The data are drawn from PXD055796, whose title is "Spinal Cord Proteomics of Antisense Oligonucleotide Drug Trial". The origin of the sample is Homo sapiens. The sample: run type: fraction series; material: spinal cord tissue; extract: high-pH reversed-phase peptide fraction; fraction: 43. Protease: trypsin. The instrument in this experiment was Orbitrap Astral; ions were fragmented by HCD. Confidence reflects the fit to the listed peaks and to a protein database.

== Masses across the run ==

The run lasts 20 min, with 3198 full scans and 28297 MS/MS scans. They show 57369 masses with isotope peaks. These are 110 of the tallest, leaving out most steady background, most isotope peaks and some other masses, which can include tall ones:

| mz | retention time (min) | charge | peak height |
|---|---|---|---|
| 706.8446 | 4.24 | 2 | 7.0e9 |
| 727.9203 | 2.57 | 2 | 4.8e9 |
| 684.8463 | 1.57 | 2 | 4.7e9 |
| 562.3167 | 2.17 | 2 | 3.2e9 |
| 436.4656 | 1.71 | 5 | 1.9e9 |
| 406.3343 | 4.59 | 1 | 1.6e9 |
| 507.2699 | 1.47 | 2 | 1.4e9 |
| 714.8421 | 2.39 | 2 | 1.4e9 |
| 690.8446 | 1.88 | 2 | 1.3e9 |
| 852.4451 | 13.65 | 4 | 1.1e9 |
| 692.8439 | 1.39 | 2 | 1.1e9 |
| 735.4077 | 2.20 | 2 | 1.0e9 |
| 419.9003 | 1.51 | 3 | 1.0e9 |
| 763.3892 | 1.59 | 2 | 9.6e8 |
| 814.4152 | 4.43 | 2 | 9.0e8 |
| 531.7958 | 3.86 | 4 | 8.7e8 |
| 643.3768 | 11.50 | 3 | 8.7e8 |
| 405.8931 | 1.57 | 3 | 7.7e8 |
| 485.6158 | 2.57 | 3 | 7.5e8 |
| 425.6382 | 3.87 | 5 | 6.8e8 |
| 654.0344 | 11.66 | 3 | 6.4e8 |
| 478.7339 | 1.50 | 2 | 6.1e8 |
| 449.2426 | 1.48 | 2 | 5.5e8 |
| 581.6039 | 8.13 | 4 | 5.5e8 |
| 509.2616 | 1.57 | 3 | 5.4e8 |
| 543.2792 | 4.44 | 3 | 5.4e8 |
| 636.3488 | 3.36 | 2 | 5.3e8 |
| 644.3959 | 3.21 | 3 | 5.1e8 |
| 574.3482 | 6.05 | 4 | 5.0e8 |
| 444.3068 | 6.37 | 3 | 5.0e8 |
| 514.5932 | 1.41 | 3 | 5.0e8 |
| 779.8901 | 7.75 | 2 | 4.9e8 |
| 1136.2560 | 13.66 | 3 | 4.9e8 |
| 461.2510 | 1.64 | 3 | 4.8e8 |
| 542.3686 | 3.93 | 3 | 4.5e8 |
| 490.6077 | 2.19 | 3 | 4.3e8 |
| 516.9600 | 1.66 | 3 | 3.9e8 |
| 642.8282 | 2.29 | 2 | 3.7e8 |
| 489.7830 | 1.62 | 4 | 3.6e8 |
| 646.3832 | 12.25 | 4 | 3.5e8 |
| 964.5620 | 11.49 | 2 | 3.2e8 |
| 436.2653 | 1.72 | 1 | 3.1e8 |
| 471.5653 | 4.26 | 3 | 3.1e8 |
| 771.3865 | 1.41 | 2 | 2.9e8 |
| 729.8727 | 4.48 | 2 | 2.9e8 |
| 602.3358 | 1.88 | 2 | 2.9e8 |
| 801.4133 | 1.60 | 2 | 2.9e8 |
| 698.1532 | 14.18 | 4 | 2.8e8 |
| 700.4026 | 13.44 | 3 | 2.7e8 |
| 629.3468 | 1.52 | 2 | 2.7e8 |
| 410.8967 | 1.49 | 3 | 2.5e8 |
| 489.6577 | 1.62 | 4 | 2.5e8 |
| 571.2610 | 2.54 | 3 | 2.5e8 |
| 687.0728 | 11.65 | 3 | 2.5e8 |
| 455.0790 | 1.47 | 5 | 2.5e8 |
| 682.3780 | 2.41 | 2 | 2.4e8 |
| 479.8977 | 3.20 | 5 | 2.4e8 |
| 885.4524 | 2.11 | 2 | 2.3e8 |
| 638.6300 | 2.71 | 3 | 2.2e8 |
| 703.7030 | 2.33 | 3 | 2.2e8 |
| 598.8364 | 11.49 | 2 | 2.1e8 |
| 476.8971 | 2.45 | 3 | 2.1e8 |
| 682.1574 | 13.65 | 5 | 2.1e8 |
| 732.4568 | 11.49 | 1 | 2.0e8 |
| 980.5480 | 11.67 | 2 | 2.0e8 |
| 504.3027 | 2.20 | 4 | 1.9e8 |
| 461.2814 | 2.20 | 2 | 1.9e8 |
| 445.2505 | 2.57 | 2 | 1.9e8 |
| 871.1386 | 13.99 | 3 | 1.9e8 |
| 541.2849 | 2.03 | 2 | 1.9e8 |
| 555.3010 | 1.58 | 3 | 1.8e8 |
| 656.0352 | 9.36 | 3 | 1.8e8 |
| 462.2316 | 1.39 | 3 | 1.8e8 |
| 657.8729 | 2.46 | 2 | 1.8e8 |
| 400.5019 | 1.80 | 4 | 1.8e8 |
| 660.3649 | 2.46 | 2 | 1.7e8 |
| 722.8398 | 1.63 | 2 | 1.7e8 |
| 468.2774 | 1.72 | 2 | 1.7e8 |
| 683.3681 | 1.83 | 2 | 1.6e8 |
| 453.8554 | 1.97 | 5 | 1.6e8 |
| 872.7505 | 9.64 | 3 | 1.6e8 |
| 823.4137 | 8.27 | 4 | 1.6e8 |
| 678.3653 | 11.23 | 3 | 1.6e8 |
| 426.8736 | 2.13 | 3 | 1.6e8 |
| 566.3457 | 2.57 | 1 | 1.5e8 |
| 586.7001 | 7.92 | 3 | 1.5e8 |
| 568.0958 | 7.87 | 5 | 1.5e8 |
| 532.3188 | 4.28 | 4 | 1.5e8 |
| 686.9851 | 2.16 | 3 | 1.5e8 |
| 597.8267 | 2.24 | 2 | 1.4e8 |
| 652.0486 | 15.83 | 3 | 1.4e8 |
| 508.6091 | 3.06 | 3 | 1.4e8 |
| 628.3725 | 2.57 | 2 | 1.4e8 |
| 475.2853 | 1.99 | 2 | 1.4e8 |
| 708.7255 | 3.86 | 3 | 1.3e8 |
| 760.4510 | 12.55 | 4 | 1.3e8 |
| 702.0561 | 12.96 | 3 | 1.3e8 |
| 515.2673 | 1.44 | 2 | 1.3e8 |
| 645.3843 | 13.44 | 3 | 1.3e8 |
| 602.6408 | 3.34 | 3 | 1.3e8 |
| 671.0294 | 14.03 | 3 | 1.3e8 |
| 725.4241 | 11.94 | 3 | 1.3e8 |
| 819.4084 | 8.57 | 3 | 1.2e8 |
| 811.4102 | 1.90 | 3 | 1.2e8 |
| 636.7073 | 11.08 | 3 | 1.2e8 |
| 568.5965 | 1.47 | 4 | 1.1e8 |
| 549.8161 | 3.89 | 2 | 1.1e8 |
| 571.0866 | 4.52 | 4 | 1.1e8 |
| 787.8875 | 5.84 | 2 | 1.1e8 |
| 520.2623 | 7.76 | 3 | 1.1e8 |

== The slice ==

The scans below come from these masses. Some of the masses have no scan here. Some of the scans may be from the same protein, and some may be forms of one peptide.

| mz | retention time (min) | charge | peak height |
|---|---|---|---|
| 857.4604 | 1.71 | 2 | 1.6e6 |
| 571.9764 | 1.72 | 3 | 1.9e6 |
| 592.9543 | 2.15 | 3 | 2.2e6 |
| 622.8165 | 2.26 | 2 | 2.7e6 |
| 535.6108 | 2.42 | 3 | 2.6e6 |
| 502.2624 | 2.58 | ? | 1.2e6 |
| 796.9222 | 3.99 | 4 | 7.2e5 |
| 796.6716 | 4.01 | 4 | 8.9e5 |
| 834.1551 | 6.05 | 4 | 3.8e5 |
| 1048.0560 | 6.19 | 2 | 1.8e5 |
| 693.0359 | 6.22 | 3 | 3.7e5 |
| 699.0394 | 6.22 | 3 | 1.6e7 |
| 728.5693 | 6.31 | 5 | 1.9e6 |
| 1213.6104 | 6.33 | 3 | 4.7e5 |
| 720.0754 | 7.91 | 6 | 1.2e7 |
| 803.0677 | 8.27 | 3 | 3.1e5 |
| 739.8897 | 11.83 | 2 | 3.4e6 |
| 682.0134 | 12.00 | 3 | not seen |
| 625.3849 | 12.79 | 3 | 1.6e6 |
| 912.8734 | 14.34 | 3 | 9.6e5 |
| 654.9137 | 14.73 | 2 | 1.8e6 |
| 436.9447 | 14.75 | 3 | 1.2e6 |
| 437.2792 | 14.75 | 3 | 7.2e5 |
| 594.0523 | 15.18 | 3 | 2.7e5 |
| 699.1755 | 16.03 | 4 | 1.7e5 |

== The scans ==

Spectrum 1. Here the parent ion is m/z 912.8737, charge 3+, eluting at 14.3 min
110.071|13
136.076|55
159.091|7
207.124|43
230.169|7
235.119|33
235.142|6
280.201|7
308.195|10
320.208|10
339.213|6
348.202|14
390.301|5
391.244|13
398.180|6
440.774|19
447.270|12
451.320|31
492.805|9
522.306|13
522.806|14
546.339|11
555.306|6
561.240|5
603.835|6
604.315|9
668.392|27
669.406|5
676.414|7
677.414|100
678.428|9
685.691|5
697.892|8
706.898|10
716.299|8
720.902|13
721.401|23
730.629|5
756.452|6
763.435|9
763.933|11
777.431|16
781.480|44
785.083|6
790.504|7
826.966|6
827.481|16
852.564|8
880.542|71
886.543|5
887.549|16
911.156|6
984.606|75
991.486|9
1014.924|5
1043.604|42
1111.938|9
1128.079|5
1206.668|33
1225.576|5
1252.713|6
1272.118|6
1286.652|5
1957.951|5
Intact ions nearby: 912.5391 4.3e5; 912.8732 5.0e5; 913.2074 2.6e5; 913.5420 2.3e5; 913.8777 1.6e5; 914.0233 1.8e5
Suggested sequence: [+304.2071]-SYLLVYYPHIVVPPLPEK[+304.2071] via the M+1 peak, 0.99
Interpreted peaks:
- y1, 451.32
- y3, 677.41
- y3 2+, 339.21
- y4, 790.50
- y5, 887.55
- y6, 984.61
- y6 2+, 492.81
- b2, 555.31
- b3, 668.39
- b4, 781.48
- b5, 880.54
- b6, 1043.60
- b7, 1206.67
- b9 2+, 720.90
- b10 2+, 777.43
- b11 2+, 826.97
- internal-PH-CO, 207.12
- internal-PH, 235.12
- internal-PPL, 308.20
- internal-PHI, 348.20
- internal-YPH, 398.18
- internal-PHIV, 447.27
- internal-PHIVV, 546.34
- internal-YYPH, 561.24
- immonium H, 110.07
- immonium Y, 136.08
- b9 2+ M+1, 721.40

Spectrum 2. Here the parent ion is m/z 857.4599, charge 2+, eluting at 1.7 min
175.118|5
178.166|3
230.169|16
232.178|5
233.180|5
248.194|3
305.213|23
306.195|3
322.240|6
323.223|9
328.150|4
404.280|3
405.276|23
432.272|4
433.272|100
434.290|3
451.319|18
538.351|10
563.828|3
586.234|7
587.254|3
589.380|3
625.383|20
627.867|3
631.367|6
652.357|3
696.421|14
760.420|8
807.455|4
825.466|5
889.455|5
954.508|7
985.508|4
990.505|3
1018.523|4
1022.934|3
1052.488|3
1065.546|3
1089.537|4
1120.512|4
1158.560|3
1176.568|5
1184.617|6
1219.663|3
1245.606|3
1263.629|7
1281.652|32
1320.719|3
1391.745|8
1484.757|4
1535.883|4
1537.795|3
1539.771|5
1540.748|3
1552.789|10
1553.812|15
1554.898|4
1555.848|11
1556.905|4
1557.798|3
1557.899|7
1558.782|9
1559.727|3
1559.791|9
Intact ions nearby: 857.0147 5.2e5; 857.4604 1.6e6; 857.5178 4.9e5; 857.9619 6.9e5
Suggested sequence: [+304.2071]-QPTEEEASSK[+304.2071], 0.99
Interpreted peaks:
- y1, 451.32
- y2, 538.35
- y3, 625.38
- y4, 696.42
- y5, 825.47
- y6, 954.51
- y9, 1281.65
- b1, 433.27
- b3, 631.37
- b4, 760.42
- b5, 889.46
- b7, 1089.54
- b8, 1176.57
- y1-NH3, 434.29
- y5-H2O, 807.46
- y7-H2O, 1065.55
- y9-H2O, 1263.63
- b8-H2O, 1158.56
- b9-H2O, 1245.61
- a1, 405.28
- internal-PTE, 328.15
- internal-PTEEE, 586.23
- whole tag, 305.21

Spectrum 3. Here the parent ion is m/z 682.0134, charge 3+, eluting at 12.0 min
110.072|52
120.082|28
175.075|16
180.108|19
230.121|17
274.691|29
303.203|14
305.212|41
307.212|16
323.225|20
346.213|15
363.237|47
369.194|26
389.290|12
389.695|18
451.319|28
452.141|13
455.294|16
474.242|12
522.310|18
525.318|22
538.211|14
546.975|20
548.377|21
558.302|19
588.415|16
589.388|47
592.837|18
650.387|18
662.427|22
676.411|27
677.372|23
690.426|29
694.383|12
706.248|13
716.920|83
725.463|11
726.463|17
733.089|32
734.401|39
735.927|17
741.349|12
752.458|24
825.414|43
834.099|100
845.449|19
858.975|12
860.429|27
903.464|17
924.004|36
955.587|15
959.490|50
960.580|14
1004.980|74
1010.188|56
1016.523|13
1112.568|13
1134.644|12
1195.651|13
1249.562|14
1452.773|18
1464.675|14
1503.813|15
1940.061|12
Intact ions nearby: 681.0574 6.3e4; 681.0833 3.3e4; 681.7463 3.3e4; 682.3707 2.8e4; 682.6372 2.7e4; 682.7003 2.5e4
Suggested sequence: [+304.2071]-IGSNFQHMMMFAGLR, 0.40
Interpreted peaks:
- y6, 694.38
- y7, 825.41
- b10 2+, 741.35
- b10-NH3, 1464.68
- immonium H, 110.07
- immonium F, 120.08
- whole tag, 305.21

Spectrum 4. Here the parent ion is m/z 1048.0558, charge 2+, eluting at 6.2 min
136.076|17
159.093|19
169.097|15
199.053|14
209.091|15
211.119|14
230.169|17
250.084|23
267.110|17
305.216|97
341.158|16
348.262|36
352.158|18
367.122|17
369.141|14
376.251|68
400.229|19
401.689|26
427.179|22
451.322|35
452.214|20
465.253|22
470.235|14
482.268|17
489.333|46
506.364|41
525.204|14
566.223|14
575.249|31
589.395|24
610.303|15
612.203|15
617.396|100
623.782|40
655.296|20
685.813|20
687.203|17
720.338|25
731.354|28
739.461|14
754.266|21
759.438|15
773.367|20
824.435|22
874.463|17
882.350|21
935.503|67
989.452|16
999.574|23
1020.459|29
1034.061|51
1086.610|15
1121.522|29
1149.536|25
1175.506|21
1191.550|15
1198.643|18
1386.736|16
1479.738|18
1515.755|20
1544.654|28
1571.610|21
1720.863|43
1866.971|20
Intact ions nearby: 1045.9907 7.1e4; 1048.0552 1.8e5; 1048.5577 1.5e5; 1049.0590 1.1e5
Suggested sequence: [+304.2071]-ALQPLEEGEDEEK[+304.2071], 0.98
Interpreted peaks:
- y1, 451.32
- y4, 824.44
- b1, 376.25
- b2, 489.33
- b3, 617.40
- b11, 1515.76
- y7-H2O, 1121.52
- y10-NH3 2+, 731.35
- a3, 589.40
- internal-PLEEGE, 655.30
- whole tag, 305.22

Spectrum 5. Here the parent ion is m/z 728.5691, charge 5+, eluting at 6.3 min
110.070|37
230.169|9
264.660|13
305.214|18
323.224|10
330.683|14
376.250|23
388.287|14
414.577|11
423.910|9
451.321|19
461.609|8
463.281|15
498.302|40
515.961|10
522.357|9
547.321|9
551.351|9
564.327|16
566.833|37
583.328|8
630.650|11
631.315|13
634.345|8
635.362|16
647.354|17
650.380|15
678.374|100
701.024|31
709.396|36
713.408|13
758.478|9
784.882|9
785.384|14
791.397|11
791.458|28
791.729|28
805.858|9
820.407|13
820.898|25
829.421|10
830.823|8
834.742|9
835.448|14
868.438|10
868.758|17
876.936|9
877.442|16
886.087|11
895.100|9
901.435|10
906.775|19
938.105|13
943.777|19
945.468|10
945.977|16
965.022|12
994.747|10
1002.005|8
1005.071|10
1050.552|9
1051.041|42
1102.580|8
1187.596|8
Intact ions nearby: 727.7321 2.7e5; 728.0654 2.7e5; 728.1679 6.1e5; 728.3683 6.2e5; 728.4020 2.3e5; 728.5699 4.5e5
Suggested sequence: [+304.2071]-ASTNIQDTEGNTPLHLAC[+57.0215]DEERVEEAK[+304.2071] via the M+3 peak, 0.98
Interpreted peaks:
- y1, 451.32
- y2, 522.36
- y8 2+, 647.35
- y10 2+, 784.88
- y11 2+, 820.41
- y12 2+, 876.94
- y13 2+, 945.47
- y13 3+, 630.65
- y14 2+, 1002.01
- y15 2+, 1050.55
- y18 3+, 791.40
- b1, 376.25
- b2, 463.28
- b3, 564.33
- b4, 678.37
- b5, 791.46
- y12-NH3 2+, 868.44
- a4, 650.38
- immonium H, 110.07
- whole tag, 305.21
- y10 2+ M+1, 785.38
- y18 3+ M+1, 791.73
- y12 2+ M+1, 877.44
- y13 2+ M+1, 945.98

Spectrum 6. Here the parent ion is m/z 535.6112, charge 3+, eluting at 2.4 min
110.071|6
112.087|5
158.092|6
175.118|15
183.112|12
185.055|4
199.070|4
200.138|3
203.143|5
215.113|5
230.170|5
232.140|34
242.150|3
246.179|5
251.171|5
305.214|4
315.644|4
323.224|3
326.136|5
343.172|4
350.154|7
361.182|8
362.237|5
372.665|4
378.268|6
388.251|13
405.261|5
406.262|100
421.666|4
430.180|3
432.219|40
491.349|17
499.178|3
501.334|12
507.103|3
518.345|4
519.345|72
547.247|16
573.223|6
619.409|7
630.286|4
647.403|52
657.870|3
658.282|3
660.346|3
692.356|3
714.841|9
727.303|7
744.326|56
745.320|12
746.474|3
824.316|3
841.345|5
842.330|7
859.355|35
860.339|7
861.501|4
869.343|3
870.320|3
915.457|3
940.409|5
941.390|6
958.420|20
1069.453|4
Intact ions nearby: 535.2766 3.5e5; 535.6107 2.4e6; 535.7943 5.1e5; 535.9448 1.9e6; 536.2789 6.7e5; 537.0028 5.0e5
Suggested sequence: [+304.2071]-TIQVDNT[-18.0106]DAEGR, 0.90
Interpreted peaks:
- y1, 175.12
- y2, 232.14
- y3, 361.18
- y4, 432.22
- y5, 547.25
- y6, 630.29
- y6 2+, 315.64
- y7, 744.33
- y7 2+, 372.67
- y8, 859.36
- y8 2+, 430.18
- y9, 958.42
- b1, 406.26
- b2, 519.35
- b3, 647.40
- b4, 746.47
- b5, 861.50
- y1-NH3, 158.09
- y2-NH3, 215.11
- y3-H2O, 343.17
- y7-NH3, 727.30
- y8-H2O, 841.35
- y8-NH3, 842.33
- y8-NH3 2+, 421.67
- y9-H2O, 940.41
- y9-NH3, 941.39
- y10-NH3, 1069.45
- b2-H2O, 501.33
- a1, 378.27
- a2, 491.35
- a3, 619.41
- internal-T[-18.0106]D, 199.07
- internal-IQ, 242.15
- immonium R-NH3, 112.09
- whole tag, 305.21

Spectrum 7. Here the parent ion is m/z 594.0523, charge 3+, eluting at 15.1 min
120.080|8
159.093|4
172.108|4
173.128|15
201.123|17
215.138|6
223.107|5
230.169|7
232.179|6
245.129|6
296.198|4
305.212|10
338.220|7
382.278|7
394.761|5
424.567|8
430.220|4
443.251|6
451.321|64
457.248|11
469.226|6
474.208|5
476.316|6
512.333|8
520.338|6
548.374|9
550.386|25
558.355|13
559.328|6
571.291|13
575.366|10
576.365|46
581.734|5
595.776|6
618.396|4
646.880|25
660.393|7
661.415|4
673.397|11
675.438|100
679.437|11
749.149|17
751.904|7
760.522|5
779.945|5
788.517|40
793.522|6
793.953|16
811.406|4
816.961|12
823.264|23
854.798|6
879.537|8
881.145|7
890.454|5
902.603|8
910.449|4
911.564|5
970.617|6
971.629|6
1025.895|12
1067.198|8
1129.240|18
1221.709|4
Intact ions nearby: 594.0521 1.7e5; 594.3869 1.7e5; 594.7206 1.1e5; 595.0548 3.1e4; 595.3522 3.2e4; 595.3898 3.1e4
Suggested sequence: [+304.2071]-LASVILSLEVK[+304.2071], 0.99
Interpreted peaks:
- y1, 451.32
- y2, 550.39
- y3, 679.44
- y5, 879.54
- b3, 576.37
- b4, 675.44
- b5, 788.52
- y3-H2O, 661.42
- b3-H2O, 558.36
- b7-H2O, 970.62
- a3, 548.37
- a5, 760.52
- internal-LS-CO, 173.13
- internal-LS, 201.12
- internal-LSLE, 443.25
- whole tag, 305.21

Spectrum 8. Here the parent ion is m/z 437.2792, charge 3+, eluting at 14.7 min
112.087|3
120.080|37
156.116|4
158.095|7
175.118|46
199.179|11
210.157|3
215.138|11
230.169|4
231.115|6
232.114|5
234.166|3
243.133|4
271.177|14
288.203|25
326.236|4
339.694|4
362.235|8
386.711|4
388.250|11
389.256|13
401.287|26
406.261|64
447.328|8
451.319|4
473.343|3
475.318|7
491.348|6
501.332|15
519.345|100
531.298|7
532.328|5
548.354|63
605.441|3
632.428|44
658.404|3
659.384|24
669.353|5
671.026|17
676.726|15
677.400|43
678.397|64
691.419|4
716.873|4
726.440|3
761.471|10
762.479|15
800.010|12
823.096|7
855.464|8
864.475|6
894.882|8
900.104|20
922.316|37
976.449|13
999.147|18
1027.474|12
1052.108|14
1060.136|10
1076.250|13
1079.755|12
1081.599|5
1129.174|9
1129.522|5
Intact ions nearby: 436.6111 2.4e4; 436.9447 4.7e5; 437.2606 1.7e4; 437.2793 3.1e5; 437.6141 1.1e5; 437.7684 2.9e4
Suggested sequence: [+304.2071]-TLIEFLLR via the M+1 peak, 0.99
Interpreted peaks:
- y1, 175.12
- y2, 288.20
- y3, 401.29
- y4, 548.35
- y5, 677.40
- b1, 406.26
- b2, 519.35
- b3, 632.43
- b4, 761.47
- y1-NH3, 158.10
- y2-NH3, 271.18
- y5-H2O, 659.38
- b2-H2O, 501.33
- a2, 491.35
- internal-IE-CO, 215.14
- internal-IE, 243.13
- immonium R-NH3, 112.09
- immonium F, 120.08
- y5 M+1, 678.40
- b4 M+1, 762.48

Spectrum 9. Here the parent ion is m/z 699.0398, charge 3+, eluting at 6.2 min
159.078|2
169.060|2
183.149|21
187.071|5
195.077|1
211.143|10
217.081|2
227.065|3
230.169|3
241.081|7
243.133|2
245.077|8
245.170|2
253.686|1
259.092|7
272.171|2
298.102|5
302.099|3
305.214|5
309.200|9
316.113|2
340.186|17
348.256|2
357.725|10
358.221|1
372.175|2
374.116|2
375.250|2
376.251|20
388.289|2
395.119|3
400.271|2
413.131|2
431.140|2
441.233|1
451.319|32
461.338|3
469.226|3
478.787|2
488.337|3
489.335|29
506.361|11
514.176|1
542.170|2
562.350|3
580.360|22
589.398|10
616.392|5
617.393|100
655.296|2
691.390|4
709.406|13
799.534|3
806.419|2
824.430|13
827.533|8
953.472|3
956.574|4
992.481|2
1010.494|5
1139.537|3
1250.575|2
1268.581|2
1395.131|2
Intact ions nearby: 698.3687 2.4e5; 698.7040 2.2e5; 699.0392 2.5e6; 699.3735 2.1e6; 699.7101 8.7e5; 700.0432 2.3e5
The same neutral mass as scan 4, in a different charge state and at about the same time. Recurring here: that scan's b1, b2, b3, y1 and y4.
Suggested sequence: [+304.2071]-ALQPLEEGEDEEK[+304.2071], 0.99
Interpreted peaks:
- y1, 451.32
- y2, 580.36
- y3, 709.41
- y4, 824.43
- y5, 953.47
- y6, 1010.49
- y7, 1139.54
- y8, 1268.58
- b1, 376.25
- b2, 489.34
- b3, 617.39
- b5, 827.53
- b6, 956.57
- y2-H2O, 562.35
- y3-H2O, 691.39
- y4-H2O, 806.42
- y6-H2O, 992.48
- y8-H2O, 1250.58
- a1, 348.26
- a2, 461.34
- a3, 589.40
- a5, 799.53
- internal-EG-CO, 159.08
- internal-EG-H2O, 169.06
- internal-PL-CO, 183.15
- internal-EG, 187.07
- internal-PL, 211.14
- internal-ED-CO, 217.08
- internal-ED-H2O, 227.07
- internal-EE-H2O, 241.08
- internal-LE, 243.13
- internal-ED, 245.08
- internal-EE, 259.09
- internal-EEG-H2O, 298.10
- internal-GED, 302.10
- internal-EEG, 316.11
- internal-PLE, 340.19
- internal-LEE, 372.18
- internal-EDE, 374.12
- internal-EGED, 431.14
- internal-PLEE, 469.23
- internal-PLEEGE, 655.30
- whole tag, 305.21

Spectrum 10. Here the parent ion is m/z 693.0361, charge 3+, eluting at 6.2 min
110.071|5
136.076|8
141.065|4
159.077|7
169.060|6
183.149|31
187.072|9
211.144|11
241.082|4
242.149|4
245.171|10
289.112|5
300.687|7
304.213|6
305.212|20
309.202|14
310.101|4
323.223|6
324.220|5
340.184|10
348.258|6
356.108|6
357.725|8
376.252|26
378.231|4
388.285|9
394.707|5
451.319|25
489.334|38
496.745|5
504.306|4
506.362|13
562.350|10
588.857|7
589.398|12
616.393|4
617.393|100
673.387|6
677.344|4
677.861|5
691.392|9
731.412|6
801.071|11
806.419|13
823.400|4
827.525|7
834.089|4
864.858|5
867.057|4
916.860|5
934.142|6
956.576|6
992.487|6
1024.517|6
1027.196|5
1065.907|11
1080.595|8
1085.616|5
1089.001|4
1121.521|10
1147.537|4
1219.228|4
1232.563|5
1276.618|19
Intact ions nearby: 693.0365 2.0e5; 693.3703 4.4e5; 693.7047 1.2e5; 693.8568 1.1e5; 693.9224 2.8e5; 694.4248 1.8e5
Relative to scan 4, the neutral mass is about 18.01 Da lighter. Recurring here: that scan's b1, b2, b3 and y1. Shifted by that mass: scan 4's y4 to 806.42.
Suggested sequence: [+304.2071]-ALQPLEEGEDEE[-18.0106]K[+304.2071], 0.70 or [+304.2071]-ALQPLEEGEDE[-18.0106]EK[+304.2071], 0.20
Interpreted peaks, assuming the first:
- y1, 451.32
- y2, 562.35
- y3, 691.39
- y4, 806.42
- y6, 992.49
- y6 2+, 496.75
- y7, 1121.52
- b1, 376.25
- b2, 489.33
- b3, 617.39
- b5, 827.53
- b6, 956.58
- b7, 1085.62
- y3-H2O, 673.39
- y4-H2O 2+, 394.71
- y8-H2O, 1232.56
- a1, 348.26
- a3, 589.40
- internal-EG-CO, 159.08
- internal-EG-H2O, 169.06
- internal-PL-CO, 183.15
- internal-EG, 187.07
- internal-PL, 211.14
- internal-EE[-18.0106], 241.08
- internal-LQ, 242.15
- internal-PLE, 340.18
- internal-DEE[-18.0106], 356.11
- whole tag, 305.21

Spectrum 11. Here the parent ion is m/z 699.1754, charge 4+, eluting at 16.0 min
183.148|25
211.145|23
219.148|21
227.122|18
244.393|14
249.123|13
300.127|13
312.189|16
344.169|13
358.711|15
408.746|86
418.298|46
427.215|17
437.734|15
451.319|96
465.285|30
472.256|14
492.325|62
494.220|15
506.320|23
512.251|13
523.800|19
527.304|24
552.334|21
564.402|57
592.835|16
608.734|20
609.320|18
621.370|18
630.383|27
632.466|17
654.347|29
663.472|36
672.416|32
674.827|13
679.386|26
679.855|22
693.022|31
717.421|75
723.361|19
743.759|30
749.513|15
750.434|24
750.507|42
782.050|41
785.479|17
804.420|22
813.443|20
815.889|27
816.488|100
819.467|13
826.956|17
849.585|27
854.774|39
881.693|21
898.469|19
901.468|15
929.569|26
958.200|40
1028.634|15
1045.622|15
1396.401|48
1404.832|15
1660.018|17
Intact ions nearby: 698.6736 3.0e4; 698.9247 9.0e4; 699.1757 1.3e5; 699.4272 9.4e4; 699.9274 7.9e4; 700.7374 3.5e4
Suggested sequence: [+304.2071]-LNGQVLVFTLPLTDQVSVIK[+304.2071] via the M+1 peak, 0.99
Interpreted peaks:
- y1, 451.32
- y2, 564.40
- y3, 663.47
- y4, 750.51
- b1, 418.30
- b4, 717.42
- b5, 816.49
- b6, 929.57
- b7, 1028.63
- internal-NGQ, 300.13
- internal-TLP, 312.19
- internal-PLTD, 427.22
- internal-PLTDQV, 654.35

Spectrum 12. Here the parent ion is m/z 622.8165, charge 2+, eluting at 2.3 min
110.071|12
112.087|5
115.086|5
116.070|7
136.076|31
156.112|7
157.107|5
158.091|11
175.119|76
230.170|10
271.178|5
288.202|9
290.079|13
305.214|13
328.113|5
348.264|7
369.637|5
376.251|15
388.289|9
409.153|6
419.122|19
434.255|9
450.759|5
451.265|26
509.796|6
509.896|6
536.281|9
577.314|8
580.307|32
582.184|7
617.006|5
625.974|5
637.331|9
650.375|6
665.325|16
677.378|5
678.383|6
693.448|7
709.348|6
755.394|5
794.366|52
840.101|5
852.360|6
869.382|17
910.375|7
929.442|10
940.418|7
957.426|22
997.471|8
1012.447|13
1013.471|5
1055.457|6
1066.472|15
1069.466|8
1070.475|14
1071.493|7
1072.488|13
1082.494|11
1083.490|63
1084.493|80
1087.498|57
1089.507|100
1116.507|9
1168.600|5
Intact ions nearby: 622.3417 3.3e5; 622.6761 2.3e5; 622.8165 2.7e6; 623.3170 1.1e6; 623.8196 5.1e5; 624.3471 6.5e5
Suggested sequence: [+304.2071]-AC[+57.0215]EEYLR, 0.99
Interpreted peaks:
- y1, 175.12
- y2, 288.20
- y3, 451.27
- y4, 580.31
- y5, 709.35
- y6, 869.38
- b1, 376.25
- b2, 536.28
- b3, 665.33
- b4, 794.37
- b5, 957.43
- y1-H2O, 157.11
- y1-NH3, 158.09
- y2-NH3, 271.18
- y6-NH3, 852.36
- a3, 637.33
- internal-C[+57.0215]EE, 419.12
- internal-C[+57.0215]EEY, 582.18
- immonium R-NH3, 112.09
- immonium Y, 136.08
- whole tag, 305.21

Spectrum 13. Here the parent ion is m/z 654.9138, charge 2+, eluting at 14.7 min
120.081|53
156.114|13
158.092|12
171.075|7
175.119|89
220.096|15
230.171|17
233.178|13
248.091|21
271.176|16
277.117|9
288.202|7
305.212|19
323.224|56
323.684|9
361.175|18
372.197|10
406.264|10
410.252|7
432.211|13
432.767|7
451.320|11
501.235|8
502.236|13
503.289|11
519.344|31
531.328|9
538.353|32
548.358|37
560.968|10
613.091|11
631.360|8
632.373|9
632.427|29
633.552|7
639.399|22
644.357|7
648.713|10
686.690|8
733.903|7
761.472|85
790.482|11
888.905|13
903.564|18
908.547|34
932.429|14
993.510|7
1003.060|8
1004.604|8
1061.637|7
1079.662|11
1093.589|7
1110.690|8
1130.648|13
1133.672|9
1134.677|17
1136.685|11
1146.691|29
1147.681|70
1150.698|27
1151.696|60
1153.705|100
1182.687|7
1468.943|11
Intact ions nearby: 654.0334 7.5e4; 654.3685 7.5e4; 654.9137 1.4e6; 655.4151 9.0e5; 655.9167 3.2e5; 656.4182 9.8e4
Suggested sequence: [+304.2071]-TLIEFLLR, 0.99
Interpreted peaks:
- y1, 175.12
- y2, 288.20
- y4, 548.36
- y6, 790.48
- y7, 903.56
- b1, 406.26
- b2, 519.34
- b3, 632.43
- b4, 761.47
- b5, 908.55
- y1-NH3, 158.09
- y2-NH3, 271.18
- y4-NH3, 531.33
- internal-LIEF, 503.29
- immonium F, 120.08
- whole tag, 305.21

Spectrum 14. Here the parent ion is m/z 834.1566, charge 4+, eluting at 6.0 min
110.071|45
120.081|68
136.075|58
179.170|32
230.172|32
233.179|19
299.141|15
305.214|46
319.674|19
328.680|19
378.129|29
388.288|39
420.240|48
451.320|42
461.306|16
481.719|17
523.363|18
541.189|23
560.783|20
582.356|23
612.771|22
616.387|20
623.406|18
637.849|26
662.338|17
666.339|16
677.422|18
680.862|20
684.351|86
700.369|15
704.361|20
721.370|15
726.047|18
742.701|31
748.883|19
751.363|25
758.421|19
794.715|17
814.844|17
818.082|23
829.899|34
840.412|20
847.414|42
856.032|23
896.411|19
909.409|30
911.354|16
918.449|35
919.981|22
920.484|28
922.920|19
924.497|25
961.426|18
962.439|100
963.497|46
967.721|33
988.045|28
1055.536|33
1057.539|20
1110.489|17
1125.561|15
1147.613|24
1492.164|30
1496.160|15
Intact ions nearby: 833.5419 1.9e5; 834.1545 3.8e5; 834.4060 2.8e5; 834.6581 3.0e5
Suggested sequence: [+304.2071]-DTYYDFDAEAADHK[+304.2071]QEEDMK[+304.2071], 0.90
Interpreted peaks:
- y1, 451.32
- y2, 582.36
- y7 2+, 758.42
- y10 2+, 919.98
- y13 2+, 1055.54
- b1, 420.24
- b3, 684.35
- b4, 847.41
- b5, 962.44
- b3-H2O, 666.34
- p-NH3 4+, 829.90
- internal-DFD, 378.13
- internal-YDFD, 541.19
- immonium H, 110.07
- immonium F, 120.08
- immonium Y, 136.08
- whole tag, 305.21
- y10 2+ M+1, 920.48

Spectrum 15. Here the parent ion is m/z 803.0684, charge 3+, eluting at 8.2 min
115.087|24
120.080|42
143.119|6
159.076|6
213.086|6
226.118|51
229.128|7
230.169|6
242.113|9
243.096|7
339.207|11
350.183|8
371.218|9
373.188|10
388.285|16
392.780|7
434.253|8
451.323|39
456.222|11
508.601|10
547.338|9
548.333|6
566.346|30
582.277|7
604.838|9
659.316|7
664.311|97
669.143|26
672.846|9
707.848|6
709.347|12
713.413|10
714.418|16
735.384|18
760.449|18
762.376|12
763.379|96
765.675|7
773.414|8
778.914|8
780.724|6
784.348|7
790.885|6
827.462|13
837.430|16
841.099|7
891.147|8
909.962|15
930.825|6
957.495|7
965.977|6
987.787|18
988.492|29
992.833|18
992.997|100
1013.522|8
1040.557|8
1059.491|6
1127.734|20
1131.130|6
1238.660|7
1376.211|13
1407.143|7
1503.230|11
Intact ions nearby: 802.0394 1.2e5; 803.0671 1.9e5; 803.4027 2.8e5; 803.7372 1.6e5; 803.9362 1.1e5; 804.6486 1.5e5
Suggested sequence: [+304.2071]-EDDVPQFTSAGENFDK[+304.2071], 0.99
Interpreted peaks:
- y1, 451.32
- y2, 566.35
- y3, 713.41
- y4, 827.46
- y6, 1013.52
- b1, 434.25
- b3, 664.31
- b4, 763.38
- b6, 988.49
- y2-H2O, 548.33
- a4, 735.38
- internal-PQF, 373.19
- immonium F, 120.08

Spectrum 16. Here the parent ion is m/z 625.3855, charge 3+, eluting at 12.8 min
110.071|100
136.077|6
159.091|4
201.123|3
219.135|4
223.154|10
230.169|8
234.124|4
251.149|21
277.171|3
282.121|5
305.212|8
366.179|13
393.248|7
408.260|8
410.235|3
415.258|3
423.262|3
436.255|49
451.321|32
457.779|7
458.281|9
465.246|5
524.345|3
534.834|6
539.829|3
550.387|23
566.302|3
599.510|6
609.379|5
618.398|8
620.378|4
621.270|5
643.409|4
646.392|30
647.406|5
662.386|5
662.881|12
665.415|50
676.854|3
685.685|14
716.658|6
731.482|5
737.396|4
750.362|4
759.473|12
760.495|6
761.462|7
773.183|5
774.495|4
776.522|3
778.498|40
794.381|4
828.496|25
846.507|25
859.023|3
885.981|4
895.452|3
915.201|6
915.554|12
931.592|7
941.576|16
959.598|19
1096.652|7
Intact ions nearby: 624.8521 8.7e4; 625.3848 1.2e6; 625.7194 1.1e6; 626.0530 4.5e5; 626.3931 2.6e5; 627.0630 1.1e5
Suggested sequence: [+304.2071]-MPLLSLHLDVK[+304.2071], 0.99
Interpreted peaks:
- y1, 451.32
- y2, 550.39
- y3, 665.42
- y4, 778.50
- y5, 915.55
- y5 2+, 458.28
- b1, 436.26
- b3, 646.39
- b4, 759.47
- b5, 846.51
- b6, 959.60
- b7, 1096.65
- b9 2+, 662.88
- y3-H2O, 647.41
- y4-H2O, 760.50
- b5-H2O, 828.50
- b6-H2O, 941.58
- b7-H2O 2+, 539.83
- a1, 408.26
- a3, 618.40
- a4, 731.48
- a6, 931.59
- internal-LS, 201.12
- internal-LH-CO, 223.15
- internal-LH, 251.15
- internal-HLD, 366.18
- internal-HLDV, 465.25
- internal-PLLSL, 524.35
- immonium H, 110.07
- whole tag, 305.21

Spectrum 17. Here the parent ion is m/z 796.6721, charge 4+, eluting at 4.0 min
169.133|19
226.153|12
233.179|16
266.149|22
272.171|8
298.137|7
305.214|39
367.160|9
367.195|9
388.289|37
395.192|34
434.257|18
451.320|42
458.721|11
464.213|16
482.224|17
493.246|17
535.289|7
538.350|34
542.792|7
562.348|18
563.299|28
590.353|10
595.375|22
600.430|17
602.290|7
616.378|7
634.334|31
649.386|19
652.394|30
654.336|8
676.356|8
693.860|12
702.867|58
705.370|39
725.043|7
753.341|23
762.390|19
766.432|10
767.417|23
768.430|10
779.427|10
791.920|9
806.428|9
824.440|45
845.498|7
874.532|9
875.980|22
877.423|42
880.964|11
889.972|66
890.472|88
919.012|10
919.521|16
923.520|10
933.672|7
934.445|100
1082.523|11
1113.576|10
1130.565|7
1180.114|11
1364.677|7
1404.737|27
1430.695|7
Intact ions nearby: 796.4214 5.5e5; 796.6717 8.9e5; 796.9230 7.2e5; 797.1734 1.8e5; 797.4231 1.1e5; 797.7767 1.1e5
Suggested sequence: [+304.2071]-EEAAGDGPVSEK[+304.2071]PPAESVGN[+0.9840]GGSK[+304.2071] via the M+1 peak, 0.90
Interpreted peaks:
- y1, 451.32
- y2, 538.35
- y3, 595.38
- y4, 652.39
- y5, 767.42
- y6, 824.44
- y7, 923.52
- y11 2+, 654.34
- y12, 1404.74
- y12 2+, 702.87
- y13 2+, 919.01
- b1, 434.26
- b2, 563.30
- b3, 634.33
- b4, 705.37
- b5, 762.39
- b6, 877.42
- b7, 934.45
- b9, 1130.57
- b12 2+, 889.97
- b18 2+, 1180.11
- y6-H2O, 806.43
- y12-H2O 2+, 693.86
- b12-H2O 2+, 880.96
- p-H2O 4+, 791.92
- internal-PPA, 266.15
- internal-PAE, 298.14
- internal-PPAE, 395.19
- internal-PPAES, 482.22
- internal-EK[+304.2071], 562.35
- internal-SEK[+304.2071], 649.39
- internal-PVSEK[+304.2071], 845.50
- whole tag, 305.21
- b12 2+ M+1, 890.47
- y13 2+ M+1, 919.52

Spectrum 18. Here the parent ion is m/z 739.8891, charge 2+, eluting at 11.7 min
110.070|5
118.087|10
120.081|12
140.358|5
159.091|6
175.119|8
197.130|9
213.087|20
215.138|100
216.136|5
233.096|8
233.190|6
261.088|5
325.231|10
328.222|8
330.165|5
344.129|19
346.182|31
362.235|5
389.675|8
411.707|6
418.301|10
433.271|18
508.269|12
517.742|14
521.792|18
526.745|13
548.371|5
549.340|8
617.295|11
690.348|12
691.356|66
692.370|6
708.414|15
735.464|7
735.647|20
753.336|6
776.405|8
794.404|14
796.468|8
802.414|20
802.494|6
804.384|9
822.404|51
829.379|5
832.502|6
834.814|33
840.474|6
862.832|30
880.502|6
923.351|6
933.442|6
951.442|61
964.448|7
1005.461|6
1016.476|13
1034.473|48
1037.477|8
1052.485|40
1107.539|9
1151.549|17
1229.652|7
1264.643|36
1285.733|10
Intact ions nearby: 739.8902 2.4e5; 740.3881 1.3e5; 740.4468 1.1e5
Suggested sequence: [+304.2071]-GAEEMETVIPV, 0.99
Interpreted peaks:
- y1, 118.09
- y2, 215.14
- y3, 328.22
- b1, 362.24
- b2, 433.27
- b4, 691.36
- b5, 822.40
- b6, 951.44
- b7, 1052.49
- b8, 1151.55
- b9, 1264.64
- y2-H2O, 197.13
- b5-H2O, 804.38
- b7-H2O, 1034.47
- a5, 794.40
- internal-EM-CO, 233.10
- internal-EM, 261.09
- internal-ETV, 330.17

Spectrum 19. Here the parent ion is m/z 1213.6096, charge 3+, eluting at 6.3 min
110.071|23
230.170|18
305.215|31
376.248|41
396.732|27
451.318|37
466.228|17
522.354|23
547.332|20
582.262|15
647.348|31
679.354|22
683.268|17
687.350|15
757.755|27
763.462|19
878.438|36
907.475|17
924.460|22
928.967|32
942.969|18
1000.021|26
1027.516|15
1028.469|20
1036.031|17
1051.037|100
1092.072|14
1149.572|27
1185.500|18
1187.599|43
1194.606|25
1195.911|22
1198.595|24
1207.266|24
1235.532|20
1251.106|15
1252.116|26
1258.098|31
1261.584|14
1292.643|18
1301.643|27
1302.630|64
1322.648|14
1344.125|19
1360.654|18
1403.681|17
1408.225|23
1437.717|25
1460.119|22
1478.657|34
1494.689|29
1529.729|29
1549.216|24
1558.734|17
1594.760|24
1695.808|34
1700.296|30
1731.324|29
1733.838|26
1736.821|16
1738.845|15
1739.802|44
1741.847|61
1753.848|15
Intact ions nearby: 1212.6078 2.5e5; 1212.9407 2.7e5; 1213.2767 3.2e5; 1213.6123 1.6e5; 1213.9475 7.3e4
Suggested sequence: [+304.2071]-ASTN[+0.9840]IQDTEGNTPLHLAC[+57.0215]DEERVEEAK[+304.2071] via the M+2 peak, 0.45 or [+304.2071]-ASTNIQDTEGNTPLHLAC[+57.0215]DEERVEEAK[+304.2071] via the M+3 peak, 0.15 or [+304.2071]-DQC[+57.0215]DK[+304.2071]C[+57.0215]REILSVDC[+57.0215]STNNPSQAK[+304.2071] via the M+1 peak, 0.10
Interpreted peaks, assuming the first:
- y1, 451.32
- y2, 522.35
- y8 2+, 647.35
- y19 2+, 1251.11
- y20 2+, 1301.64
- b1, 376.25
- b4, 679.35
- b15 2+, 942.97
- y17-NH3 2+, 1149.57
- y20-H2O 2+, 1292.64
- b25-H2O 2+, 1549.22
- p-NH3 3+, 1207.27
- immonium H, 110.07
- whole tag, 305.22

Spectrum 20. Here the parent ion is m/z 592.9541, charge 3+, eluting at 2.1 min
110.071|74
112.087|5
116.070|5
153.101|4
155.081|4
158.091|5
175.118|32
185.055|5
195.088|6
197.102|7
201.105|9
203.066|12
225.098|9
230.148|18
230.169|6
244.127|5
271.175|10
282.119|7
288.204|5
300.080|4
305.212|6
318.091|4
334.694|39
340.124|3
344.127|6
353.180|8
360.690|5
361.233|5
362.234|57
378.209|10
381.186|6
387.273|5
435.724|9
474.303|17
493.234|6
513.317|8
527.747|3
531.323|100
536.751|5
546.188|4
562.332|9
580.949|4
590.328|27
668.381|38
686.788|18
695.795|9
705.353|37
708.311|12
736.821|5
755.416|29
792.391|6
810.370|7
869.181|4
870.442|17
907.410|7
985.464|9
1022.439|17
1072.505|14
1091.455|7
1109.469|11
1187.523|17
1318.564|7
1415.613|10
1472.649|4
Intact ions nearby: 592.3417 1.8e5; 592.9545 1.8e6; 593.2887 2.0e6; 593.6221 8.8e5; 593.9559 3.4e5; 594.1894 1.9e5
Suggested sequence: [+304.2071]-GPMDSDDSHGSVLR, 0.99
Interpreted peaks:
- y1, 175.12
- y2, 288.20
- y3, 387.27
- y4, 474.30
- y5, 531.32
- y6, 668.38
- y6 2+, 334.69
- y7, 755.42
- y7 2+, 378.21
- y8, 870.44
- y8 2+, 435.72
- y9, 985.46
- y9 2+, 493.23
- y10, 1072.51
- y10 2+, 536.75
- y11, 1187.52
- y12, 1318.56
- y13, 1415.61
- y13 2+, 708.31
- b1, 362.23
- b3, 590.33
- b4, 705.35
- b5, 792.39
- b6, 907.41
- b7, 1022.44
- b8, 1109.47
- b11 2+, 695.80
- y1-NH3, 158.09
- y2-NH3, 271.18
- y5-H2O, 513.32
- y10-H2O 2+, 527.75
- b8-H2O, 1091.46
- b11-H2O 2+, 686.79
- a3, 562.33
- internal-DS-H2O, 185.06
- internal-HG, 195.09
- internal-SH-CO, 197.10
- internal-DS, 203.07
- internal-SH, 225.10
- internal-GSV, 244.13
- internal-SHG, 282.12
- internal-DSD-H2O, 300.08
- internal-DSD, 318.09
- internal-DSH, 340.12
- internal-PMD, 344.13
- internal-HGSV, 381.19
- internal-PMDSD, 546.19
- immonium H, 110.07
- immonium R-NH3, 112.09
- whole tag, 305.21

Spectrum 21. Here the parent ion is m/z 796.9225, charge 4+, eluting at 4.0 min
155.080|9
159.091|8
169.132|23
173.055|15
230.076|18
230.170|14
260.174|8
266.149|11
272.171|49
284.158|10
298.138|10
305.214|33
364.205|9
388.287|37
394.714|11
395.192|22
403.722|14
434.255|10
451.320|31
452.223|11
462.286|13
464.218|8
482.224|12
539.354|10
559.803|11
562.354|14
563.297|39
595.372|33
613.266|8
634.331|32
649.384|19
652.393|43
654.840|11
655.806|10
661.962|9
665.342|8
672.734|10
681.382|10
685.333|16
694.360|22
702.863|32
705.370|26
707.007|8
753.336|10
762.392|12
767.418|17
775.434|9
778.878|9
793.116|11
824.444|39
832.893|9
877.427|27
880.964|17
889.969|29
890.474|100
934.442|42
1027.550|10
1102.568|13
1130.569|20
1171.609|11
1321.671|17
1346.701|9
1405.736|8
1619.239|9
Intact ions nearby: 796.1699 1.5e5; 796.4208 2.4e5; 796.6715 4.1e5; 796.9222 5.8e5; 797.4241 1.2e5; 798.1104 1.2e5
Suggested sequence: [+304.2071]-EEAAGDGPVSEK[+304.2071]PPAESVGN[+0.9840]GGSK[+304.2071] via the M+2 peak, 0.90
Interpreted peaks:
- y1, 451.32
- y3, 595.37
- y4, 652.39
- y5, 767.42
- y6, 824.44
- y12 2+, 702.86
- b1, 434.26
- b2, 563.30
- b3, 634.33
- b4, 705.37
- b5, 762.39
- b6, 877.43
- b7, 934.44
- b9, 1130.57
- b12 2+, 889.97
- y6-H2O 2+, 403.72
- y12-NH3 2+, 694.36
- b12-H2O 2+, 880.96
- b18-NH3 2+, 1171.61
- a9, 1102.57
- internal-GP, 155.08
- internal-GD, 173.06
- internal-GDG, 230.08
- internal-PPA, 266.15
- internal-PVS, 284.16
- internal-PAE, 298.14
- internal-PPAE, 395.19
- internal-PPAES, 482.22
- internal-SEK[+304.2071], 649.38
- whole tag, 305.21
- b12 2+ M+1, 890.47

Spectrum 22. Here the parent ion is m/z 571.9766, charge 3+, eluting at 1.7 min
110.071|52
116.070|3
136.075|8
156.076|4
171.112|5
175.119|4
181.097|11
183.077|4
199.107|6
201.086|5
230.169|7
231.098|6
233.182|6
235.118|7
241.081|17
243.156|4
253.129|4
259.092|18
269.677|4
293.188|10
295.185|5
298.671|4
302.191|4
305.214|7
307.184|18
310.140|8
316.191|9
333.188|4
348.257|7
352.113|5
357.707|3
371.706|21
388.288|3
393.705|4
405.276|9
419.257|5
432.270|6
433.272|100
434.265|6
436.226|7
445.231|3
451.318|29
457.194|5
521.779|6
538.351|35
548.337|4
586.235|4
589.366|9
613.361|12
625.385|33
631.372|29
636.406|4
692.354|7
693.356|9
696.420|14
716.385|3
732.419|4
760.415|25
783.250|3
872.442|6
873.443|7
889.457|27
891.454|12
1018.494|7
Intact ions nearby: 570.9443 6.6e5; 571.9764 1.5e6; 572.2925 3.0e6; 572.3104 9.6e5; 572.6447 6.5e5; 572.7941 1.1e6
The same neutral mass as scan 2, in a different charge state and at about the same time. The peaks in common include scan 2's b1, b3, b4, b5, y1, y2, y3 and y4.
Suggested sequence: [+304.2071]-QPTEEEASSK[+304.2071], 0.99
Interpreted peaks:
- y1, 451.32
- y2, 538.35
- y2 2+, 269.68
- y3, 625.39
- y4, 696.42
- b1, 433.27
- b3, 631.37
- b4, 760.42
- b5, 889.46
- b6, 1018.49
- b3-H2O, 613.36
- a1, 405.28
- a4, 732.42
- internal-PT-CO, 171.11
- internal-PT-H2O, 181.10
- internal-EA-H2O, 183.08
- internal-PT, 199.11
- internal-EA, 201.09
- internal-TE, 231.10
- internal-EE-H2O, 241.08
- internal-EE, 259.09
- internal-PTEE, 457.19
- internal-PTEEE, 586.24
- whole tag, 305.21

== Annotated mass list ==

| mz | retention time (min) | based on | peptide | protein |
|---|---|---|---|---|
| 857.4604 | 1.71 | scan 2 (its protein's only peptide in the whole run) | [+304.2071]-QPTEEEASSK[+304.2071] | SF3A1 (rests on one peptide) |
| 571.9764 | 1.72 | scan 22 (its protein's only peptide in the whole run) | [+304.2071]-QPTEEEASSK[+304.2071] | SF3A1 (rests on one peptide) |
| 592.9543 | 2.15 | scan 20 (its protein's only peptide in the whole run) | [+304.2071]-GPMDSDDSHGSVLR | NAXD (rests on one peptide) |
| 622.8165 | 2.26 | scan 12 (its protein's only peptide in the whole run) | [+304.2071]-AC[+57.0215]EEYLR | MROH1 (rests on one peptide) |
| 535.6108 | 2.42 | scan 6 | [+304.2071]-TIQVDNT[-18.0106]DAEGR | LAP3 |
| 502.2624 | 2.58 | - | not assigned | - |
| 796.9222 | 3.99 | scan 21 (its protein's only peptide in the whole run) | [+304.2071]-EEAAGDGPVSEK[+304.2071]PPAESVGN[+0.9840]GGSK[+304.2071] via the M+2 peak | OTUD7B (rests on one peptide) |
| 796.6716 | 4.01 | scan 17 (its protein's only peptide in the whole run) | [+304.2071]-EEAAGDGPVSEK[+304.2071]PPAESVGN[+0.9840]GGSK[+304.2071] via the M+1 peak | OTUD7B (rests on one peptide) |
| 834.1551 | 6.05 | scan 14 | [+304.2071]-DTYYDFDAEAADHK[+304.2071]QEEDMK[+304.2071] | SUPT6H |
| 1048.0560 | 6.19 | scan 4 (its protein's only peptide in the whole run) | [+304.2071]-ALQPLEEGEDEEK[+304.2071] | MVP (rests on one peptide) |
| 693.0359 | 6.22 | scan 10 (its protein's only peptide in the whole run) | [+304.2071]-ALQPLEEGEDEE[-18.0106]K[+304.2071] (site uncertain) | MVP (rests on one peptide) |
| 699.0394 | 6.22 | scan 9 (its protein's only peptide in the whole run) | [+304.2071]-ALQPLEEGEDEEK[+304.2071] | MVP (rests on one peptide) |
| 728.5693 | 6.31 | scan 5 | [+304.2071]-ASTNIQDTEGNTPLHLAC[+57.0215]DEERVEEAK[+304.2071] via the M+3 peak | PSMD10 |
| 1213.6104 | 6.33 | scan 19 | [+304.2071]-ASTN[+0.9840]IQDTEGNTPLHLAC[+57.0215]DEERVEEAK[+304.2071] via the M+2 peak (only a guess) | PSMD10, if the peptide is right |
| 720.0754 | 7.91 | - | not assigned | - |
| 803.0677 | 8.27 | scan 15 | [+304.2071]-EDDVPQFTSAGENFDK[+304.2071] | LAP3 |
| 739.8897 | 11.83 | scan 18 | [+304.2071]-GAEEMETVIPV | PARK7 |
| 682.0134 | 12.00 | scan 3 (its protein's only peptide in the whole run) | [+304.2071]-IGSNFQHMMMFAGLR (only a guess) | SLC9A6, if the peptide is right (rests on one peptide) |
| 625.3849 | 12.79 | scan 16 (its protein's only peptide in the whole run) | [+304.2071]-MPLLSLHLDVK[+304.2071] | COMMD8 (rests on one peptide) |
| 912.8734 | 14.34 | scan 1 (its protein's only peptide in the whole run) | [+304.2071]-SYLLVYYPHIVVPPLPEK[+304.2071] via the M+1 peak | SNX4 (rests on one peptide) |
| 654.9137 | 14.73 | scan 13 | [+304.2071]-TLIEFLLR | LAP3 |
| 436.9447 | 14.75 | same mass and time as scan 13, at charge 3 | [+304.2071]-TLIEFLLR | LAP3 |
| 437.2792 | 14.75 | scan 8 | [+304.2071]-TLIEFLLR via the M+1 peak | LAP3 |
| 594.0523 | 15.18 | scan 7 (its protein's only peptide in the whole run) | [+304.2071]-LASVILSLEVK[+304.2071] | OTUD7B (rests on one peptide) |
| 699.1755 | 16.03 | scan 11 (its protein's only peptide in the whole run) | [+304.2071]-LNGQVLVFTLPLTDQVSVIK[+304.2071] via the M+1 peak | SF3A1 (rests on one peptide) |

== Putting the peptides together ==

- Scans 2, 11 and 22: 2 peptides of Splicing factor 3A subunit 1 (SF3A1, Q15459). These scans cover residues 21-30 and 722-741 of its 793 residues.
- Scans 6, 8, 13 and 15: 3 peptides of Cytosol aminopeptidase (LAP3, P28838). These scans cover residues 46-61, 357-368 and 506-513 of its 519 residues.
- Scans 7, 17 and 21: 2 peptides of OTU domain-containing protein 7B (OTUD7B, Q6GQQ9). These scans cover residues 411-421 and 564-587 of its 843 residues.